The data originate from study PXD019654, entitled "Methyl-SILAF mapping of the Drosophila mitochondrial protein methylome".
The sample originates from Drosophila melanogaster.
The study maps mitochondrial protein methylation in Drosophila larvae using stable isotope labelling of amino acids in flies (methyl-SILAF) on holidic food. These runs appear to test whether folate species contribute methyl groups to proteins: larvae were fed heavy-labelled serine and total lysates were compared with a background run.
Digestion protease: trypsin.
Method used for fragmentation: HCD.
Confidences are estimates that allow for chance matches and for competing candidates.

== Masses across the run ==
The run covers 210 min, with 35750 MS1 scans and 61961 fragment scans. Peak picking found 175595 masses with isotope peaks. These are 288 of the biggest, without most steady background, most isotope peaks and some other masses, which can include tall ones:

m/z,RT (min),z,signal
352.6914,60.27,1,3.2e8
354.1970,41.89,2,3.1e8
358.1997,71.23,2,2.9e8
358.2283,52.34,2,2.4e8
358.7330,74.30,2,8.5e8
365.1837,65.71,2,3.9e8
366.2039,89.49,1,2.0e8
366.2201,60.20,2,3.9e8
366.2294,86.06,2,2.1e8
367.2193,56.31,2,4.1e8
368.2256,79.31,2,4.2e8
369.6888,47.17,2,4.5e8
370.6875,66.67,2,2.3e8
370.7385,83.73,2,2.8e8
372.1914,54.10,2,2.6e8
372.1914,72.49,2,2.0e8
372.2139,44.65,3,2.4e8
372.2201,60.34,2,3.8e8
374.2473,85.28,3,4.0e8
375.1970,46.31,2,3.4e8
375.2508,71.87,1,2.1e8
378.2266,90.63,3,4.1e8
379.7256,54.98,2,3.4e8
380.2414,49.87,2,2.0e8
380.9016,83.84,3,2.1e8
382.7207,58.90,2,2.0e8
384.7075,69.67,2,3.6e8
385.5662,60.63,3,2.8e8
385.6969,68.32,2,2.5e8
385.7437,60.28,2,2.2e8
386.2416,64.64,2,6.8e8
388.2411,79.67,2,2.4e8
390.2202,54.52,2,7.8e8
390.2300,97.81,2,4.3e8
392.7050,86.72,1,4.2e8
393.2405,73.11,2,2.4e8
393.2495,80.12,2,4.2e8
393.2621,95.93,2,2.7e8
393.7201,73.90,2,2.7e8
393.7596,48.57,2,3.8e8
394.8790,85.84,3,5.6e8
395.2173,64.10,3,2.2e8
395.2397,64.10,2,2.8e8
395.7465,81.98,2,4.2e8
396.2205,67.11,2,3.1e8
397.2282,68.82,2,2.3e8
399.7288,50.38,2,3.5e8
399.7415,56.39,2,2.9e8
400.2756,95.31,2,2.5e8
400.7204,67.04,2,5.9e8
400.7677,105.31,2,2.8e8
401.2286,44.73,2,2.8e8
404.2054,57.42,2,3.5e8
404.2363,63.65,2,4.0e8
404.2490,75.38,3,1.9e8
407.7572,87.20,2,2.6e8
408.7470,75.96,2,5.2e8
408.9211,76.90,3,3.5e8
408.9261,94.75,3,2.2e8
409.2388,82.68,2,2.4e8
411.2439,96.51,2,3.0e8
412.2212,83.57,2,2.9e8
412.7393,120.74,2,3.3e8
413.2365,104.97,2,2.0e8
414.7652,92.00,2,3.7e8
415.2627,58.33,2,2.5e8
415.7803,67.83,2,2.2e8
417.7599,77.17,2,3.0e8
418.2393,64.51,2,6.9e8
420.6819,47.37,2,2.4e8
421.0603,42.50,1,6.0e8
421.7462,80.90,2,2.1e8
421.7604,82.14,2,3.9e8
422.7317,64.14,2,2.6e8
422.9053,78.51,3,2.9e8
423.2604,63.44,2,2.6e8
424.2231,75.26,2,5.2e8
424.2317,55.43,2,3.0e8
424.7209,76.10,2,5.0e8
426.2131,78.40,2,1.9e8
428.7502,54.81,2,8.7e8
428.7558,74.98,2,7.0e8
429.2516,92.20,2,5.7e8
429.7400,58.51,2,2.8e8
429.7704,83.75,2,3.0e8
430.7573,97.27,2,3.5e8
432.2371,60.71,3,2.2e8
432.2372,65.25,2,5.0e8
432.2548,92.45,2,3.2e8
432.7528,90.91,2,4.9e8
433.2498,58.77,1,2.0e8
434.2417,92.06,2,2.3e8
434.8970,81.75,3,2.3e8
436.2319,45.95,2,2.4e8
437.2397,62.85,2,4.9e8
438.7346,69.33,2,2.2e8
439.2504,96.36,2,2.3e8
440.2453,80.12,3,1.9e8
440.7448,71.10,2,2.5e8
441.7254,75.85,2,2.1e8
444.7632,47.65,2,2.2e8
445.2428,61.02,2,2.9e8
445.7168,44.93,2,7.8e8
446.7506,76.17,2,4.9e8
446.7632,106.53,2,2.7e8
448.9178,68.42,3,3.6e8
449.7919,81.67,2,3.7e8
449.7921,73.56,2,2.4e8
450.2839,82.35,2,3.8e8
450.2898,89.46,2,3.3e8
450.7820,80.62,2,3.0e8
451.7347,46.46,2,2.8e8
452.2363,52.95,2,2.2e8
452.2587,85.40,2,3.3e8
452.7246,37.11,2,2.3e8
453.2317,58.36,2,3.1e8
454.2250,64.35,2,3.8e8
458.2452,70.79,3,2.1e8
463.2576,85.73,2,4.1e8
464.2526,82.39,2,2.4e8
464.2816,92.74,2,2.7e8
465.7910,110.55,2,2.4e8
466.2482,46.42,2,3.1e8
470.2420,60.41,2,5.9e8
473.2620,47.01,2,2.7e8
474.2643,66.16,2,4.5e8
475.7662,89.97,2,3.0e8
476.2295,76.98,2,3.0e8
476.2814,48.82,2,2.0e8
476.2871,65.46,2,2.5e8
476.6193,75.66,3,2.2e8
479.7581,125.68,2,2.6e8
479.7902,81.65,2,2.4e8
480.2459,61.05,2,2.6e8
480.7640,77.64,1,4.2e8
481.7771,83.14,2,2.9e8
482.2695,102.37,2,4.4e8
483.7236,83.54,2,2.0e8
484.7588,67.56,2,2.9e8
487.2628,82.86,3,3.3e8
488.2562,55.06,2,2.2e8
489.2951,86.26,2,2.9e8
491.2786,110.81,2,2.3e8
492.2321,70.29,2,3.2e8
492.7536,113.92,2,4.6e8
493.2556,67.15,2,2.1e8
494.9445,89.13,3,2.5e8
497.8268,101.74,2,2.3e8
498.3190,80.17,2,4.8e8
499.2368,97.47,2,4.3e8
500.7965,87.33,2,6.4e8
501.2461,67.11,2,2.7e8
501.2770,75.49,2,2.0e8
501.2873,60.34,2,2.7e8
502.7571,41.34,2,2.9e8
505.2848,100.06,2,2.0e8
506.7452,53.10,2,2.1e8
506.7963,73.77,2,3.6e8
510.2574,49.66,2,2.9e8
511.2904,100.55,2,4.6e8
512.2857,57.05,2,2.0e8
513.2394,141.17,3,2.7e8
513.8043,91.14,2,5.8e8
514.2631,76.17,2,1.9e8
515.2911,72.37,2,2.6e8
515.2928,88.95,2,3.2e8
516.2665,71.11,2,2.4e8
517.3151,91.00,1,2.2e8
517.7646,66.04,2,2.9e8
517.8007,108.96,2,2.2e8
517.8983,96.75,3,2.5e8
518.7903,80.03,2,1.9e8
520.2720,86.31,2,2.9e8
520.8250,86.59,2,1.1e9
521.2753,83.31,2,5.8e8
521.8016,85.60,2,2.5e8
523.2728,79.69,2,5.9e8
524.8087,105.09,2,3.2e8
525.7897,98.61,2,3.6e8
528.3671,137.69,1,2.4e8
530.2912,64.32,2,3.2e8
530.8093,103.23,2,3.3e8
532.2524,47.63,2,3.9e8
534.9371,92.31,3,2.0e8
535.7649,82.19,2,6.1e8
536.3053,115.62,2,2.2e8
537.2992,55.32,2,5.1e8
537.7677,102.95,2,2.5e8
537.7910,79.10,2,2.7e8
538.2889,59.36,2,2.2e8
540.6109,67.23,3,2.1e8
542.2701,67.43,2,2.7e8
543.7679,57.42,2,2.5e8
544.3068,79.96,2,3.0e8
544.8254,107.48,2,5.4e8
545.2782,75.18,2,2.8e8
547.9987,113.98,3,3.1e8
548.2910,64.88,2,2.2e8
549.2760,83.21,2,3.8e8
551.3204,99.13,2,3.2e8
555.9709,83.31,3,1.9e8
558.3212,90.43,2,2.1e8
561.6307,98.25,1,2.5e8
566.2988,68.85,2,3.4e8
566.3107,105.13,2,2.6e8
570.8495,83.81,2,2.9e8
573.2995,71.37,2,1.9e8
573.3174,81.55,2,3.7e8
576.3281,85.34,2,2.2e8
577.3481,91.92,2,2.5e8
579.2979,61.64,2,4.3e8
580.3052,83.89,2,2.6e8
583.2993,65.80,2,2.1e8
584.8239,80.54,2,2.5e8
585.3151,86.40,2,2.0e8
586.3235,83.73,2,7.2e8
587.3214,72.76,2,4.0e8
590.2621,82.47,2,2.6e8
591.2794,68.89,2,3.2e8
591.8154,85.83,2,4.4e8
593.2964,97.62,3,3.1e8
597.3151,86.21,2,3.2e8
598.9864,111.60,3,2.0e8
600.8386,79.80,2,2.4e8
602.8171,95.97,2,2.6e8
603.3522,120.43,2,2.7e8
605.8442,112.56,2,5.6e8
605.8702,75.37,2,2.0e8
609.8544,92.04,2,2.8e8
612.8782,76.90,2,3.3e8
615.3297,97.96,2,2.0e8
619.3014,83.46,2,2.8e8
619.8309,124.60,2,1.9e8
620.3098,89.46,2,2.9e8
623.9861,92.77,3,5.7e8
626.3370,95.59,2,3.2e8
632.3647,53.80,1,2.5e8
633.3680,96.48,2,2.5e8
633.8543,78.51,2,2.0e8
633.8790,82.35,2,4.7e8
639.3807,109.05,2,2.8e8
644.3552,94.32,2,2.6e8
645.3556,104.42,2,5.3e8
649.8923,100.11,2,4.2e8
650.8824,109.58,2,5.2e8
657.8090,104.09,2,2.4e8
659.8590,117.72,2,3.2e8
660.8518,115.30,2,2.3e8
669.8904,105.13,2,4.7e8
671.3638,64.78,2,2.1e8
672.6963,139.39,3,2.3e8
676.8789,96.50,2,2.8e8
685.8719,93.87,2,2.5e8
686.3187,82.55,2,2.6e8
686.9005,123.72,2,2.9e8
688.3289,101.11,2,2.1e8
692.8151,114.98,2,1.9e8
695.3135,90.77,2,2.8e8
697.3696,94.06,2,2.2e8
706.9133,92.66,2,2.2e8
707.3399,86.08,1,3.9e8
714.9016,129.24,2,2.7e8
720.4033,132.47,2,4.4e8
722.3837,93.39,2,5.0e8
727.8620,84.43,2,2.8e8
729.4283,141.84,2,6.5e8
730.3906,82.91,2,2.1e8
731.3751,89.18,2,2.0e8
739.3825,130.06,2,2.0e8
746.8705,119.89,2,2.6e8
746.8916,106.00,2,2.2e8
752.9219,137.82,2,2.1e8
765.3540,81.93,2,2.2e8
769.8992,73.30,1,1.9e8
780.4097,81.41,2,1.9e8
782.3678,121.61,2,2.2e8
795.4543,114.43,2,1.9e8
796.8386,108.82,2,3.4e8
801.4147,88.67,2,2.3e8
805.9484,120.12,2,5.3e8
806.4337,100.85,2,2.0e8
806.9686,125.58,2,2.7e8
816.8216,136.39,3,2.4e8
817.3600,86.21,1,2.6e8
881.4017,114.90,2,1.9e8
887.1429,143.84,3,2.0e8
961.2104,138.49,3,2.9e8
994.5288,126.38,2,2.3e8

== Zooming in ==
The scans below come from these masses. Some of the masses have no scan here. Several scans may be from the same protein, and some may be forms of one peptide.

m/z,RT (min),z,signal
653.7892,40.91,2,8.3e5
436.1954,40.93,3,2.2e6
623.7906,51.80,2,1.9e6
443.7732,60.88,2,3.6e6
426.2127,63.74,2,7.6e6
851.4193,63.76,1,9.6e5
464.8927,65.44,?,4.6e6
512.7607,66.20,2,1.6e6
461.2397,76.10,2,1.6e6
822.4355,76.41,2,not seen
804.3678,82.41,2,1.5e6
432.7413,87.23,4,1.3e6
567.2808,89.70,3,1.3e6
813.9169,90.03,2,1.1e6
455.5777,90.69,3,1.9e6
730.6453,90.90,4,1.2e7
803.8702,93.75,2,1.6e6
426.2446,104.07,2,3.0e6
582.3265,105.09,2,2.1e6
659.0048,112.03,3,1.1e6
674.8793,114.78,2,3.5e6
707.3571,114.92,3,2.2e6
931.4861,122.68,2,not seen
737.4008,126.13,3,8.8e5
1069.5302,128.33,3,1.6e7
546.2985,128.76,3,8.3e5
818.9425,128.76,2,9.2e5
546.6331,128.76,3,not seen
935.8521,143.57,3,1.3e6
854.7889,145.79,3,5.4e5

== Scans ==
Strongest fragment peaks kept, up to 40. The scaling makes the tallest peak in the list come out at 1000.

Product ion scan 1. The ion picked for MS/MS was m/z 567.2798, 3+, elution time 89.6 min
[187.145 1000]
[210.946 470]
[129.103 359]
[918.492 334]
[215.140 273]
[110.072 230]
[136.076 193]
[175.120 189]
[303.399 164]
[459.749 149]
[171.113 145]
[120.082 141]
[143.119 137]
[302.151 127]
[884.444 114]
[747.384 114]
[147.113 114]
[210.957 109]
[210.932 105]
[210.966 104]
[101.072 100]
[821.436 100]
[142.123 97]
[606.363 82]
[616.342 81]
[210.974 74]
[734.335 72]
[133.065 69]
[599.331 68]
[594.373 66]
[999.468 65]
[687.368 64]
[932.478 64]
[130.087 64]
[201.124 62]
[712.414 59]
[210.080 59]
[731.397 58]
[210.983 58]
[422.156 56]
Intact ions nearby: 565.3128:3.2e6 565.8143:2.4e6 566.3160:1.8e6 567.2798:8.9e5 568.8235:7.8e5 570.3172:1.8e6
Proposed peptide: LTQEDIDHMQEIAR at M+1
Estimated confidence: 0.90
Annotation: imm Q = 101.072; imm H = 110.072; y1 = 175.120; a2 = 187.145; b2 = 215.140; y5 = 616.342; y12-NH3^2 = 734.335; y6 = 747.384; y7 = 884.444; y8 = 999.468

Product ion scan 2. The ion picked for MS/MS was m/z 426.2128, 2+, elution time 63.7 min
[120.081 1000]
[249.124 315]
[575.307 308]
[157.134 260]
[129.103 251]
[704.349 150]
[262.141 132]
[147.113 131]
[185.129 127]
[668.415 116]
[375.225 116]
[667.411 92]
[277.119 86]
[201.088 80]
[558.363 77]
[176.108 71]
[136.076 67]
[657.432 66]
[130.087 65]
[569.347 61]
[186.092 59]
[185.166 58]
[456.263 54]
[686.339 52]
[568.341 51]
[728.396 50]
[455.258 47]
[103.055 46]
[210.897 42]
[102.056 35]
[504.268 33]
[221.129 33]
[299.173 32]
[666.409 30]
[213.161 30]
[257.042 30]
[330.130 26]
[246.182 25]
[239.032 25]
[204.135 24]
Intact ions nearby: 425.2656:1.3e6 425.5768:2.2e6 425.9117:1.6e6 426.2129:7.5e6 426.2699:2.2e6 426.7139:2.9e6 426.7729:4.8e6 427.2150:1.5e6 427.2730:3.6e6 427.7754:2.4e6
Proposed peptide: FEAELDK
Estimated confidence: 0.99
Annotation: imm E = 102.056; imm F = 120.081; y1-H2O = 129.103; y1-NH3 = 130.087; y1 = 147.113; EA internal = 201.088; a2 = 249.124; y2 = 262.141; b2 = 277.119; EAE internal = 330.130; y3 = 375.225; y4 = 504.268; y5 = 575.307; y6-H2O = 686.339; y6 = 704.349

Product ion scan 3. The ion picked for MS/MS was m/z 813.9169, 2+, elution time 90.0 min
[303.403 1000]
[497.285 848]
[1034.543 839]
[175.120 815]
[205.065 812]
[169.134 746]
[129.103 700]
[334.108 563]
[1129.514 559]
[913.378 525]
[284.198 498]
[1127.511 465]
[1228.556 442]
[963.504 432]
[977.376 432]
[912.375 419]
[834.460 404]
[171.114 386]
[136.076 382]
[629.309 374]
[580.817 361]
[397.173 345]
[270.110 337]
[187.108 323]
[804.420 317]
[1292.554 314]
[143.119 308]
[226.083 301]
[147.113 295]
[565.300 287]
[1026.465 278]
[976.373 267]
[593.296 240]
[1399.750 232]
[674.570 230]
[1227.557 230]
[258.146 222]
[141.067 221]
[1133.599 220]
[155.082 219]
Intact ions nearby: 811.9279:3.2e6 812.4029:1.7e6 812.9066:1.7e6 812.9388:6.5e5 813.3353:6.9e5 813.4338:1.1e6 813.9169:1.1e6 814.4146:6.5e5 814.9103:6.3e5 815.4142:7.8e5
Proposed peptide: (-17.03)-QDLGPVAEVETTKEK
Estimated confidence: 0.90
Annotation: y1-H2O = 129.103; y1 = 147.113; y2-H2O = 258.146; b4 = 397.173; a6 = 565.300; b6 = 593.296; y7 = 834.460; y8 = 963.504; y9 = 1034.543

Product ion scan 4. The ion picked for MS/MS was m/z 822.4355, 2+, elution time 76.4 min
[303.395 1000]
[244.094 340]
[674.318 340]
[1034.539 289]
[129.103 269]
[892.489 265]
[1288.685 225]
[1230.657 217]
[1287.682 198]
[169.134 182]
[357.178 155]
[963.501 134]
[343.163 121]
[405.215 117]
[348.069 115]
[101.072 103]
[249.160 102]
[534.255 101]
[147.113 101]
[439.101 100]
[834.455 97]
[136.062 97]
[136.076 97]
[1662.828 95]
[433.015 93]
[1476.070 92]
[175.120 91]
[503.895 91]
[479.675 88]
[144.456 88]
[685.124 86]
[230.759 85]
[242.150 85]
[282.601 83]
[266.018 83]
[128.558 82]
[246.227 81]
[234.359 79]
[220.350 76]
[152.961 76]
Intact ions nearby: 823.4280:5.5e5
Against scan 3, the neutral mass is about 17.04 Da heavier. The peaks in common include scan 3's y1, y7, y8 and y9.
Proposed peptide: QDLGPVAEVETTKEK
Estimated confidence: 0.99
Annotation: a1 = 101.072; y1-H2O = 129.103; y1 = 147.113; b2 = 244.094; b3 = 357.178; y7 = 834.455; y8 = 963.501; y9 = 1034.539; y11 = 1230.657; y12 = 1287.682; y12 isotope = 1288.685

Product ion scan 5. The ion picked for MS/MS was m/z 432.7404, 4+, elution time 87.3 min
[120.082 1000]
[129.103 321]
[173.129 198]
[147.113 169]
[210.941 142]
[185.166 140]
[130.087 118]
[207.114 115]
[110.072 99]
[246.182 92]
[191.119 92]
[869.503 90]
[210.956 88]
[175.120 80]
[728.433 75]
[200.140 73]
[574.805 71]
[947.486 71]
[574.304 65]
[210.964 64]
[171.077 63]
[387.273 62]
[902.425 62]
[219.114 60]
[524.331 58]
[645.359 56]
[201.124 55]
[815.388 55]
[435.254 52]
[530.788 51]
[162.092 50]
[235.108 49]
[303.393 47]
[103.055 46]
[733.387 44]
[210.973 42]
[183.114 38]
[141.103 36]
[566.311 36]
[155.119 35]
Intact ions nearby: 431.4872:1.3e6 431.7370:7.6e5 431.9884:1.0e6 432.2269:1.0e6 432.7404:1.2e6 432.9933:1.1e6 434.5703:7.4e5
Proposed peptide: NIESTSKVPTFHVIR
Estimated confidence: 0.40
Other possibilities: something unlisted (0.60)
Annotation: imm H = 110.072; imm F = 120.082; y1 = 175.120; a2 = 200.140; y3 = 387.273; y7^2 = 435.254; y4 = 524.331; y7 = 869.503

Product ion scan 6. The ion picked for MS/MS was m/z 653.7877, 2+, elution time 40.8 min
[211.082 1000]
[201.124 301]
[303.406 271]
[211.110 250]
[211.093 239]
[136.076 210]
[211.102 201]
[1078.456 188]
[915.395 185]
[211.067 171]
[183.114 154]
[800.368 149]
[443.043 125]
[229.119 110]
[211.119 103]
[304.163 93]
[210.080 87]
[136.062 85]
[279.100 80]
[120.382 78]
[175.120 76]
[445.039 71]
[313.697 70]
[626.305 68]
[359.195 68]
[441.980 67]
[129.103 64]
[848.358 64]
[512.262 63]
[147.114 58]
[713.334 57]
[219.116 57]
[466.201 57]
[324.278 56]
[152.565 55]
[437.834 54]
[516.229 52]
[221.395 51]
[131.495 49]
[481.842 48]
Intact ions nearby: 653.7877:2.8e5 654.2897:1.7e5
Proposed peptide: EVYDSSNAHER
Estimated confidence: 0.99
Annotation: imm Y = 136.076; y1 = 175.120; a2 = 201.124; b2-H2O = 211.110; b2 = 229.119; y2 = 304.163; y4 = 512.262; y5 = 626.305; y6 = 713.334; y7 = 800.368; y8 = 915.395; y9 = 1078.456

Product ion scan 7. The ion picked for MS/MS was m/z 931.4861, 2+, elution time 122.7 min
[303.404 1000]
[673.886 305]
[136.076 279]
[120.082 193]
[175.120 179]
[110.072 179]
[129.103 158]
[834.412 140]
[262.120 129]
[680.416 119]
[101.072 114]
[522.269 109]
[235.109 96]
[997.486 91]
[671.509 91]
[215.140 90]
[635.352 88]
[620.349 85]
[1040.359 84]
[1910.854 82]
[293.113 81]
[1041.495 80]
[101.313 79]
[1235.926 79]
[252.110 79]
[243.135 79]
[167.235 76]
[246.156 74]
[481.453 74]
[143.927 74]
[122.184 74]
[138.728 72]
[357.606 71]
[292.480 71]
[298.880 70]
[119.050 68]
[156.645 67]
Proposed peptide: not identified

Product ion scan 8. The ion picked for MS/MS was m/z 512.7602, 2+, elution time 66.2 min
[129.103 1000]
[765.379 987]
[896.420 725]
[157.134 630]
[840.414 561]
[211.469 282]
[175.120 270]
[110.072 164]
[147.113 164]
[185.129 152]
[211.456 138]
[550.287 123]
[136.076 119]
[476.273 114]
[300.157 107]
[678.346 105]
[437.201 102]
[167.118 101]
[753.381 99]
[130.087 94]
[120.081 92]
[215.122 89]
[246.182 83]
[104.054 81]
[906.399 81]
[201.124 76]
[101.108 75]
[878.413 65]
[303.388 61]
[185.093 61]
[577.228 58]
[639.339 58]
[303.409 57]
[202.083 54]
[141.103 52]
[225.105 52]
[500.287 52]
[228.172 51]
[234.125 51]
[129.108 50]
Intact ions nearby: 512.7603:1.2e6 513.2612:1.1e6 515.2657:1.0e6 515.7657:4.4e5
Proposed peptide: KMSQLMMR
Estimated confidence: 0.99
Annotation: a1 = 101.108; imm M = 104.054; y1 = 175.120; y3 = 437.201; y4 = 550.287; y5 = 678.346; y6 = 765.379; y7-H2O = 878.413; y7 = 896.420

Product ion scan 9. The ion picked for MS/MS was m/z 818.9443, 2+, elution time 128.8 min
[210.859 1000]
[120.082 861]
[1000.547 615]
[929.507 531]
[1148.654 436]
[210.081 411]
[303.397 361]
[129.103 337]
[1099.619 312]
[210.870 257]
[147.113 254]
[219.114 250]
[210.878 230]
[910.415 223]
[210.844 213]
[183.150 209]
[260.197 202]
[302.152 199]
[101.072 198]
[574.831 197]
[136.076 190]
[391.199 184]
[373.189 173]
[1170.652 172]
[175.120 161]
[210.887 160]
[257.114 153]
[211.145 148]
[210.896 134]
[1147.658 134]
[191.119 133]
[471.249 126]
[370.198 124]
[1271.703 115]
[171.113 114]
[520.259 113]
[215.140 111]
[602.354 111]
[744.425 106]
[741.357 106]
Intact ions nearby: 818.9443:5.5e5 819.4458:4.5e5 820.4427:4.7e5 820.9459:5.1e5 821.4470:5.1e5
Proposed peptide: FAFTAVAGQAAENVLK
Estimated confidence: 0.99
Annotation: imm Q = 101.072; imm F = 120.082; y1-H2O = 129.103; y1 = 147.113; a2 = 191.119; b2 = 219.114; y2 = 260.197; AFTA internal = 391.199; b5-H2O = 520.259; y5 = 602.354; y7 = 744.425; y9 = 929.507; y10 = 1000.547; y11 = 1099.619; y12 = 1170.652; y13 = 1271.703

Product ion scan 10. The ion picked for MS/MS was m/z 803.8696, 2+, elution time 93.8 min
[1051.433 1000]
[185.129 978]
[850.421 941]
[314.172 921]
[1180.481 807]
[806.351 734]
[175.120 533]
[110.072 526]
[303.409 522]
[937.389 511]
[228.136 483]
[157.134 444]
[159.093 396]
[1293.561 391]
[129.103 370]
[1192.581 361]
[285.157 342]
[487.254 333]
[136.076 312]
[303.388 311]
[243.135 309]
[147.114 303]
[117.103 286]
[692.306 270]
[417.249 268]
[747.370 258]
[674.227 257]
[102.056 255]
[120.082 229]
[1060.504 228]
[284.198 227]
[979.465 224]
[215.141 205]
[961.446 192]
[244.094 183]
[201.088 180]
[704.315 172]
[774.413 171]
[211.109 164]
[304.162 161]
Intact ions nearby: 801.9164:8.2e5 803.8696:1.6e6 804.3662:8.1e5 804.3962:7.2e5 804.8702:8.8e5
Proposed peptide: LAELENMNC(+57.02)DLER
Estimated confidence: 0.99
Annotation: imm E = 102.056; a2 = 157.134; y1 = 175.120; b2 = 185.129; AE internal = 201.088; EL-CO internal = 215.141; EL internal = 243.135; EN internal = 244.094; y2 = 304.162; b3 = 314.172; y3 = 417.249; y5 = 692.306; y6 = 806.351; y7 = 937.389; y8 = 1051.433; y9 = 1180.481; y10 = 1293.561

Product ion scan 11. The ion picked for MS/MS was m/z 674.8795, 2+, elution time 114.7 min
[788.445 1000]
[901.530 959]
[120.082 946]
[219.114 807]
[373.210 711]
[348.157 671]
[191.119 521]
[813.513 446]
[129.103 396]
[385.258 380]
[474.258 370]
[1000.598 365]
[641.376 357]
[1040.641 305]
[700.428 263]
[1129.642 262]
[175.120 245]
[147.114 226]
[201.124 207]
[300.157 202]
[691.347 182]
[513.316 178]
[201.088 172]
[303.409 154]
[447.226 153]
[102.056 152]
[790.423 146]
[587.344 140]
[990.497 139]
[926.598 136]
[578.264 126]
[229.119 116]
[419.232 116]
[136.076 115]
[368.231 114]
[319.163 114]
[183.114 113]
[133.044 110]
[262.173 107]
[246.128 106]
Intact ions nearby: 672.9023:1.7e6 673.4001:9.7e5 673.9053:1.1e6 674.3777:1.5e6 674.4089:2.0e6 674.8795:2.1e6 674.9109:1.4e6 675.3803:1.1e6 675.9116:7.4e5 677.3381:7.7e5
Proposed peptide: FAEVLFQQPIR at M+1
Estimated confidence: 0.99
Annotation: imm E = 102.056; imm F = 120.082; y1 = 175.120; a2 = 191.119; AE internal = 201.088; EV-CO internal = 201.124; b2 = 219.114; EV internal = 229.119; AEV internal = 300.157; b3 = 348.157; y3-NH3 = 368.231; y3 = 385.258; a4 = 419.232; b4 = 447.226; y4 = 513.316; y5 = 641.376; y6 = 788.445; y7 = 901.530; y8 = 1000.598; y9 = 1129.642

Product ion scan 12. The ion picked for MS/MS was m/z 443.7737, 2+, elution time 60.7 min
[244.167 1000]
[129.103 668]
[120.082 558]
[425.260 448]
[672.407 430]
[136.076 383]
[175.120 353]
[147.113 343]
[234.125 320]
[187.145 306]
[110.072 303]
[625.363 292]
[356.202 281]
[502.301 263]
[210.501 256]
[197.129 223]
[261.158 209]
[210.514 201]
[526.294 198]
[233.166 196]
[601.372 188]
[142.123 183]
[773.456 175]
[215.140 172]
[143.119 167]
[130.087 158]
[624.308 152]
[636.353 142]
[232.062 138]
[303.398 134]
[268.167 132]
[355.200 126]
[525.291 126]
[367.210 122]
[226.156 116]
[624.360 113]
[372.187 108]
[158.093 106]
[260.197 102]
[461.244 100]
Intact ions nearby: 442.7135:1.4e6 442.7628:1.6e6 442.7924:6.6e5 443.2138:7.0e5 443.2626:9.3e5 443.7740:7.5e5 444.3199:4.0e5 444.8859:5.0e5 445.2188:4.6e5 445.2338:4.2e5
Proposed peptide: LTAVLQNK
Estimated confidence: 0.99
Annotation: y1-H2O = 129.103; y1-NH3 = 130.087; y1 = 147.113; a2 = 187.145; b2-H2O = 197.129; b2 = 215.140; y2 = 261.158; b3-H2O = 268.167; y3-NH3 = 372.187; y4 = 502.301; y5 = 601.372; y6 = 672.407; y7 = 773.456

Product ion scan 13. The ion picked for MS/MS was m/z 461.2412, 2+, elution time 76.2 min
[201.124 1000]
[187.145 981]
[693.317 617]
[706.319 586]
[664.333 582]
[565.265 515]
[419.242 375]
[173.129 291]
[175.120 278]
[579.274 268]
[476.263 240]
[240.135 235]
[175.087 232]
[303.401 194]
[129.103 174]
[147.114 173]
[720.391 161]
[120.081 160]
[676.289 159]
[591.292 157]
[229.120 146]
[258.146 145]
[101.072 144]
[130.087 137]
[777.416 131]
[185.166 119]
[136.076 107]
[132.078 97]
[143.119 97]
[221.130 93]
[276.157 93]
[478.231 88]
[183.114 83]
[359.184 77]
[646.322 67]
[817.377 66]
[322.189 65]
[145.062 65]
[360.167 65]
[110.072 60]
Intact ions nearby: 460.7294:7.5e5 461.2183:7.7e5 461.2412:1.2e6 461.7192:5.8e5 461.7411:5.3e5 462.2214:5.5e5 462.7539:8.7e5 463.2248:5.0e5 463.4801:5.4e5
Proposed peptide: KEMEKEK
Estimated confidence: 0.75
Other possibilities: something unlisted (0.25)
Annotation: y1-H2O = 129.103; y1-NH3 = 130.087; y1 = 147.114; b2-H2O = 240.135; b2 = 258.146; y2 = 276.157; b5 = 646.322; y5 = 664.333

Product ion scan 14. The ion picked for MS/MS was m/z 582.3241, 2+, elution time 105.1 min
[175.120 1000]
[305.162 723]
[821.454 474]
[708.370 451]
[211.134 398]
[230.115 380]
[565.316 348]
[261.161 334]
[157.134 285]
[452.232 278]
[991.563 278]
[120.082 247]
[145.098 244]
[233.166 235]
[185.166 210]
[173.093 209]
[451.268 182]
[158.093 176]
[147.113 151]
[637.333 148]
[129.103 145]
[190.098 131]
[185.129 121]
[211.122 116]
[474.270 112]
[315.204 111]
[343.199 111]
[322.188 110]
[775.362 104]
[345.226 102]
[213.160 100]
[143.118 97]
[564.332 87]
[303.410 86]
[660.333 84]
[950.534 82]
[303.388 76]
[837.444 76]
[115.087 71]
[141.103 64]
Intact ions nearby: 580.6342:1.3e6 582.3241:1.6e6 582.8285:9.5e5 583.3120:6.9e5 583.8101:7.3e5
Proposed peptide: TAGLIAADYLR
Estimated confidence: 0.90
Annotation: a2 = 145.098; IA-CO internal = 157.134; y1-NH3 = 158.093; b2 = 173.093; y1 = 175.120; IA internal = 185.129; b3 = 230.115; a4 = 315.204; b4 = 343.199; y3 = 451.268; y5 = 637.333; y6 = 708.370; y7 = 821.454; y9 = 991.563

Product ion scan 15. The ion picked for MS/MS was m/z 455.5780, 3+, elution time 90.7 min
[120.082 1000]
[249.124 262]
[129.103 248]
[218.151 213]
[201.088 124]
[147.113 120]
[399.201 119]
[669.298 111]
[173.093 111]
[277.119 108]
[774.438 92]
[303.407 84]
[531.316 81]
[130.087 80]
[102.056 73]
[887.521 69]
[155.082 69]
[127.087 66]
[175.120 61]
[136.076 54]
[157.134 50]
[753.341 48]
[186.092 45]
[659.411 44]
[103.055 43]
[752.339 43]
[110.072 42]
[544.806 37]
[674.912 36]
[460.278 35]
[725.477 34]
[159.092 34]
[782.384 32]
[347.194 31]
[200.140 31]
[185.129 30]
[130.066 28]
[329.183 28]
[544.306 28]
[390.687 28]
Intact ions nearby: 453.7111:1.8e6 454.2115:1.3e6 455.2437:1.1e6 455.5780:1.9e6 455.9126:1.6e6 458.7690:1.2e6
Proposed peptide: FEAELDKALEAK at M+1
Estimated confidence: 0.99
Annotation: imm E = 102.056; imm F = 120.082; y1-H2O = 129.103; y1-NH3 = 130.087; y1 = 147.113; AL-CO internal = 157.134; EA-CO internal = 173.093; AL internal = 185.129; y2-H2O = 200.140; EA internal = 201.088; y2 = 218.151; a2 = 249.124; b2 = 277.119; y3-H2O = 329.183; y3 = 347.194; y4 = 460.278; y5 = 531.316; y10^2 = 544.306; y10^2 isotope = 544.806; y6 = 659.411; y7 = 774.438; y8 = 887.521

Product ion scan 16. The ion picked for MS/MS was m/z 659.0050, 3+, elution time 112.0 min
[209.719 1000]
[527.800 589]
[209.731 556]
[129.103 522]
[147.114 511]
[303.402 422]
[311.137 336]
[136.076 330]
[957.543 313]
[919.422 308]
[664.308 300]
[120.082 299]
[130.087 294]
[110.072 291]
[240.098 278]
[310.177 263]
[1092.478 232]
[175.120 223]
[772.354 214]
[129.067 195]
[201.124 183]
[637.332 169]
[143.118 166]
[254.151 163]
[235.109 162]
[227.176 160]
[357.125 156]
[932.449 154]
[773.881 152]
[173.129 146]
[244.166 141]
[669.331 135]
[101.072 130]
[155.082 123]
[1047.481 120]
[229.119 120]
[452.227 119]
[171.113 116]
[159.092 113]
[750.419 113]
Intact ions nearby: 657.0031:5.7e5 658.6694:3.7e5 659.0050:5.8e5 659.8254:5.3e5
Proposed peptide: QQAVIDLIC(+57.02)HEQEVYK at M+2
Estimated confidence: 0.90
Annotation: a1 = 101.072; imm H = 110.072; y1-H2O = 129.103; y1-NH3 = 130.087; imm Y = 136.076; y1 = 147.114; b2-NH3 = 240.098; y2 = 310.177; b3-NH3 = 311.137; b6-H2O = 637.332; b7-H2O = 750.419; y12^2 = 773.881; y7 = 932.449; y8 = 1092.478

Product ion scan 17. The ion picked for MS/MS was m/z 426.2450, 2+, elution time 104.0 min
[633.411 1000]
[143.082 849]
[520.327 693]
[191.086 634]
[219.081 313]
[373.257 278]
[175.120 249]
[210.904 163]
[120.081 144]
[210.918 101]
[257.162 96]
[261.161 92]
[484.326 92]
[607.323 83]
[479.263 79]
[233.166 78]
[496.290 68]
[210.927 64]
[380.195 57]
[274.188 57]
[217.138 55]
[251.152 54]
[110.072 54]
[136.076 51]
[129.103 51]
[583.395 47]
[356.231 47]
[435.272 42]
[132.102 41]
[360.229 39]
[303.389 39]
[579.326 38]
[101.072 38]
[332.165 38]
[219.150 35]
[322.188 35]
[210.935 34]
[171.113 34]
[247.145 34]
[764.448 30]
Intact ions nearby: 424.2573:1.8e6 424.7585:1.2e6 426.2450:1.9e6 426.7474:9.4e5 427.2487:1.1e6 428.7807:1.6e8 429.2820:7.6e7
Proposed peptide: SMLFVVR
Estimated confidence: 0.99
Annotation: imm F = 120.081; y1 = 175.120; a2 = 191.086; b2 = 219.081; FV-CO internal = 219.150; LF-CO internal = 233.166; FV internal = 247.145; y2-NH3 = 257.162; LF internal = 261.161; y2 = 274.188; b3 = 332.165; y3-NH3 = 356.231; LFV internal = 360.229; y3 = 373.257; y4 = 520.327; y5 = 633.411; y6 = 764.448

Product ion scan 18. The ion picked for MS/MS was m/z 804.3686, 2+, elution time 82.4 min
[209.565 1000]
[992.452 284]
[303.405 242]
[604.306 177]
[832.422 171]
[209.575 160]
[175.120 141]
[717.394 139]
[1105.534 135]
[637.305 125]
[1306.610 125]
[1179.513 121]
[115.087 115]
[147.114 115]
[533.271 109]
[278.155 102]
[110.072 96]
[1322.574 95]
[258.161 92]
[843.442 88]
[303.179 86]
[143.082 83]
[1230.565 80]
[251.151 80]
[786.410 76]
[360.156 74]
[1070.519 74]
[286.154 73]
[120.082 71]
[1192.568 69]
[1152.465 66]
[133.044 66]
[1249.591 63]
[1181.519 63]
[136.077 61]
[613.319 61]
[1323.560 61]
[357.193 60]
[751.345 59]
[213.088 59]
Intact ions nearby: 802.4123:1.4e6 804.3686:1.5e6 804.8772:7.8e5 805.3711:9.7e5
Proposed peptide: ETAGGSLC(+57.02)DLATEQR
Estimated confidence: 0.90
Annotation: imm C(cam) = 133.044; y1 = 175.120; b2-H2O = 213.088; y2-NH3 = 286.154; y2 = 303.179; y4 = 533.271; y5 = 604.306; y6 = 717.394; y7 = 832.422; y8 = 992.452; y9 = 1105.534; y10 = 1192.568; y11 = 1249.591; y12 = 1306.610

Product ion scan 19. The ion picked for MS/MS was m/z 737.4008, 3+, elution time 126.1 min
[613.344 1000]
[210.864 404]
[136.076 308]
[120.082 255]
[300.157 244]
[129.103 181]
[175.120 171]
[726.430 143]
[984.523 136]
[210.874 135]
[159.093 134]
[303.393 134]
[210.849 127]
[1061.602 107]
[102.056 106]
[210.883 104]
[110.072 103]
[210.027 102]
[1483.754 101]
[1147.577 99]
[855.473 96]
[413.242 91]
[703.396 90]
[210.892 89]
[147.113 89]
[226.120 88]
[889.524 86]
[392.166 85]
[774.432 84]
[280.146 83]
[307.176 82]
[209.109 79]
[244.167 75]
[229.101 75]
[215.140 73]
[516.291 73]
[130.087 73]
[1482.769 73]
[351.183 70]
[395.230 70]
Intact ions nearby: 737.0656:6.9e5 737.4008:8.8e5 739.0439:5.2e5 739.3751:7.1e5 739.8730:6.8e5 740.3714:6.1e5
Proposed peptide: ADIILLDHGLYEELPQNVR at M+2
Estimated confidence: 0.99
Annotation: imm E = 102.056; imm H = 110.072; imm Y = 136.076; y1 = 175.120; PQ internal = 226.120; b3 = 300.157; y5^2 = 307.176; b4-H2O = 395.230; b4 = 413.242; y4 = 516.291; y5 = 613.344; y6 = 726.430; y7 = 855.473; y8 = 984.523; b10 = 1061.602; y9 = 1147.577; b13 = 1482.769

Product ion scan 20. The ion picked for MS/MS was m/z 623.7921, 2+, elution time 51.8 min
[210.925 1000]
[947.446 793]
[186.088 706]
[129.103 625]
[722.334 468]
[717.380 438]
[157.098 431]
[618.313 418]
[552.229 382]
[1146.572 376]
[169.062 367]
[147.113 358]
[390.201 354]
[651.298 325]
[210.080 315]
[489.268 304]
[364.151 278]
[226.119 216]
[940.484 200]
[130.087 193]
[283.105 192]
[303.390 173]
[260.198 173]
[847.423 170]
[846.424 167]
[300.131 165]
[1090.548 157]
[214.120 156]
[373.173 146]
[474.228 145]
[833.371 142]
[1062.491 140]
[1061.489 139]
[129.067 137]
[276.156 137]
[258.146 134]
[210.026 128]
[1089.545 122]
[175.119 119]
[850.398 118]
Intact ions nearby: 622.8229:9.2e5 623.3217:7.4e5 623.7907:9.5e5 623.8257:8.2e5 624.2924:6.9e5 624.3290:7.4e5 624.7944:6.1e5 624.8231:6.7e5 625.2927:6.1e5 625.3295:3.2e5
Proposed peptide: GQNPQAVC(+57.02)NMK
Estimated confidence: 0.99
Annotation: y1-H2O = 129.103; y1-NH3 = 130.087; y1 = 147.113; b2-NH3 = 169.062; b2 = 186.088; b3-NH3 = 283.105; b3 = 300.131; y8^2 = 474.228; y4 = 552.229; y5 = 651.298; y6 = 722.334; y7-NH3 = 833.371; y7 = 850.398; y8 = 947.446; y9 = 1061.489; y9 isotope = 1062.491

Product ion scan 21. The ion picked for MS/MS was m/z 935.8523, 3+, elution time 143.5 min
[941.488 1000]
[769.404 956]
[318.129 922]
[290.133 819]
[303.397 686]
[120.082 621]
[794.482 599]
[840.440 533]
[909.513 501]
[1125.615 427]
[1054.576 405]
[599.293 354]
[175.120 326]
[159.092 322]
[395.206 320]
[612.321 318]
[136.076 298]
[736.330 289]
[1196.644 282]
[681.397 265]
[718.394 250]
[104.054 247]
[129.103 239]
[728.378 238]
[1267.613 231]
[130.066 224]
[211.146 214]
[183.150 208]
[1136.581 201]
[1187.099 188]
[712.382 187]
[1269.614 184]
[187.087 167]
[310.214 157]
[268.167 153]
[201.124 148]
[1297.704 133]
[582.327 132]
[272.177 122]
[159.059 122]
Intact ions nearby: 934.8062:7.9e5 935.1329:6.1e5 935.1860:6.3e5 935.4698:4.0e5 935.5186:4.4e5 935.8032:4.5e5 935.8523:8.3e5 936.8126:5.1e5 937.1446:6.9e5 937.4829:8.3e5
Proposed peptide: IKENPLVPLGC(+57.02)LATTAALTAGLYNFR at M+2
Estimated confidence: 0.90
Annotation: imm F = 120.082; imm Y = 136.076; y1 = 175.120; PL-CO internal = 183.150; PL internal = 211.146; PLG internal = 268.167; PLV internal = 310.214; b5 = 582.327; y4 = 599.293; PLGC(+57.02)LA internal = 612.321; y5 = 712.382; y6 = 769.404; b7 = 794.482; y7 = 840.440; y8 = 941.488; y9 = 1054.576; y10 = 1125.615; y11 = 1196.644; y12 = 1297.704

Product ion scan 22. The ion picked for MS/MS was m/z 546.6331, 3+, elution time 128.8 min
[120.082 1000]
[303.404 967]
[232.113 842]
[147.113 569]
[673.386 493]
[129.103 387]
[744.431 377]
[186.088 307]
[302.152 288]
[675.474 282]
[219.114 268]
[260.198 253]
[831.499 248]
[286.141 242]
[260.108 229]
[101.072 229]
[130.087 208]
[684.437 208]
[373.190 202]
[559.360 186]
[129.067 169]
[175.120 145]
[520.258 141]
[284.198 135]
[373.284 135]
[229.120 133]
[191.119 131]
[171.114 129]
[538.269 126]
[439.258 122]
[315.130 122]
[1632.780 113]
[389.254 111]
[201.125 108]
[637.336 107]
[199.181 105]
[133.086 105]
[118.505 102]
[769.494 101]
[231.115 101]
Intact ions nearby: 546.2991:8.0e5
Proposed peptide: FAFTAVAGQAAENVLK at M+1
Estimated confidence: 0.90
Annotation: imm Q = 101.072; imm F = 120.082; y1-H2O = 129.103; y1-NH3 = 130.087; y1 = 147.113; a2 = 191.119; b2 = 219.114; y2 = 260.198; AEN internal = 315.130; b5-H2O = 520.258; b5 = 538.269; b6 = 637.336; y6 = 673.386; y7 = 744.431

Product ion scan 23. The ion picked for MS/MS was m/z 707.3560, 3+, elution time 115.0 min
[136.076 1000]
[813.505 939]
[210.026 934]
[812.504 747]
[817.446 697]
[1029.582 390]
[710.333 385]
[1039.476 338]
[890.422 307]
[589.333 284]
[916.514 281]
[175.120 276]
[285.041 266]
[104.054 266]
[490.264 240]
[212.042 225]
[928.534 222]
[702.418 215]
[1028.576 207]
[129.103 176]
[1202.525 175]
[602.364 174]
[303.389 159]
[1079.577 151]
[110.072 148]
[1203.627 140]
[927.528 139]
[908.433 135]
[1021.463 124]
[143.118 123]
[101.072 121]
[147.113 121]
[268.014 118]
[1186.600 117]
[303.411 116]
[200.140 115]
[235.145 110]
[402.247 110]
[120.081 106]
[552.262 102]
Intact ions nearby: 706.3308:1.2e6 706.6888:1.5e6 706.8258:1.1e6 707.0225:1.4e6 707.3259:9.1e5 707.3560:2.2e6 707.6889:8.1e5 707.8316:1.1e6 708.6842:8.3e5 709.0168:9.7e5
Proposed peptide: unknown

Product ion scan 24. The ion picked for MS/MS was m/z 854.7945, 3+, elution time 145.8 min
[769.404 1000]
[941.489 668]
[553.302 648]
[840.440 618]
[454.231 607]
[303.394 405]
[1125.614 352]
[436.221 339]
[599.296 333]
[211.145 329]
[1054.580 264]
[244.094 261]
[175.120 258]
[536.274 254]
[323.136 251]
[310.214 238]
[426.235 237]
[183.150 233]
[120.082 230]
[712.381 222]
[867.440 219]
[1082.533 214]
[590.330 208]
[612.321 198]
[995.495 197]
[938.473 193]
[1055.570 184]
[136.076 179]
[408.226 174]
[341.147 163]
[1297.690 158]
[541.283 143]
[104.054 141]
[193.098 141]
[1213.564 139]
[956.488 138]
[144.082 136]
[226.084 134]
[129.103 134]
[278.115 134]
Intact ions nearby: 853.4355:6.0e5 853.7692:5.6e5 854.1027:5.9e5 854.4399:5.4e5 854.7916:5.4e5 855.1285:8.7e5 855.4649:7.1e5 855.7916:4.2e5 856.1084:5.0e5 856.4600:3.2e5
Proposed peptide: ENPLVPLGC(+57.02)LATTAALTAGLYNFR
Estimated confidence: 0.90
Annotation: imm F = 120.082; imm Y = 136.076; y1 = 175.120; PL-CO internal = 183.150; PL internal = 211.145; b2-H2O = 226.084; b2 = 244.094; YN internal = 278.115; PLV internal = 310.214; b3-H2O = 323.136; b3 = 341.147; a4 = 426.235; b4-H2O = 436.221; b4 = 454.231; b5-NH3 = 536.274; PLGC(+57.02)L internal = 541.283; b5 = 553.302; y4 = 599.296; PLGC(+57.02)LA internal = 612.321; y5 = 712.381; y6 = 769.404; y7 = 840.440; y8 = 941.489; y9 = 1054.580; y10 = 1125.614; y12 = 1297.690

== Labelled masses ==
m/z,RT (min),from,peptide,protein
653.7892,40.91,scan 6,EVYDSSNAHER,Pmi
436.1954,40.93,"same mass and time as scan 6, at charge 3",EVYDSSNAHER,Pmi
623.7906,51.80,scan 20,GQNPQAVC(+57.02)NMK,AlaRS-m
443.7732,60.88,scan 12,LTAVLQNK,AlaRS-m
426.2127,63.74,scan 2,FEAELDK,Pmi
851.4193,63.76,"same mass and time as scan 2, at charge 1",FEAELDK,Pmi
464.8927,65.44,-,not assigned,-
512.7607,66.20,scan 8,KMSQLMMR,RE16337p (Q9VXH4)
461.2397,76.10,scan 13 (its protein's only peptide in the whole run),KEMEKEK (uncertain),"Uncharacterized protein (Q7KV35), if the peptide is right (rests on one peptide)"
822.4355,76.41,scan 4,QDLGPVAEVETTKEK,RE16337p (Q9VXH4)
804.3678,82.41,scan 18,ETAGGSLC(+57.02)DLATEQR,AlaRS-m
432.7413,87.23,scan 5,NIESTSKVPTFHVIR (only a guess),"Pmi, if the peptide is right"
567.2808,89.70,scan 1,LTQEDIDHMQEIAR at M+1,GH21972p (B0BNN6)
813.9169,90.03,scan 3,(-17.03)-QDLGPVAEVETTKEK,RE16337p (Q9VXH4)
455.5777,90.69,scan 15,FEAELDKALEAK at M+1,Pmi
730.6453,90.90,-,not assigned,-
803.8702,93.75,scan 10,LAELENMNC(+57.02)DLER,AlaRS-m
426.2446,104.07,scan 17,SMLFVVR,GH21972p (B0BNN6)
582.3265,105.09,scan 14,TAGLIAADYLR,GH21972p (B0BNN6)
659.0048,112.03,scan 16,QQAVIDLIC(+57.02)HEQEVYK at M+2,AlaRS-m
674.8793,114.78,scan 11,FAEVLFQQPIR at M+1,GH21972p (B0BNN6)
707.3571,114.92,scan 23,not assigned,-
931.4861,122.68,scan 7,not assigned,-
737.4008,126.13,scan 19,ADIILLDHGLYEELPQNVR at M+2,GH21972p (B0BNN6)
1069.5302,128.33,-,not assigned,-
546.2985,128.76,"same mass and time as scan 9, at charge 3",FAFTAVAGQAAENVLK,AlaRS-m
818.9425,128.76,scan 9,FAFTAVAGQAAENVLK,AlaRS-m
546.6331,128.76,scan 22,FAFTAVAGQAAENVLK at M+1,AlaRS-m
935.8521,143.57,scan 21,IKENPLVPLGC(+57.02)LATTAALTAGLYNFR at M+2,RE16337p (Q9VXH4)
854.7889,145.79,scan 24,ENPLVPLGC(+57.02)LATTAALTAGLYNFR,RE16337p (Q9VXH4)

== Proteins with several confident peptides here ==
- Scans 1, 11, 14, 17 and 19: 5 peptides of GH21972p (B0BNN6). These scans cover residues 91-101, 367-385, 418-428, 438-451 and 467-473 of its 573 residues.
- Scans 2, 6 and 15: 3 peptides of Transmembrane protein 11 homolog, mitochondrial (Pmi, Q8IQ56). These scans cover residues 20-42 of its 182 residues. Scan 5 may belong here too.
- Scans 3, 4, 8, 21 and 24: 4 peptides of RE16337p (Dmel\CG9921, Q9VXH4). These scans cover residues 21-35, 40-65 and 70-77 of its 102 residues.
- Scans 9, 10, 12, 16, 18, 20 and 22: 6 peptides of Alanine--tRNA ligase, mitochondrial (AlaRS-m, Q9VRJ1). These scans cover residues 254-261, 372-387, 459-471, 489-503, 793-808 and 975-985 of its 1012 residues.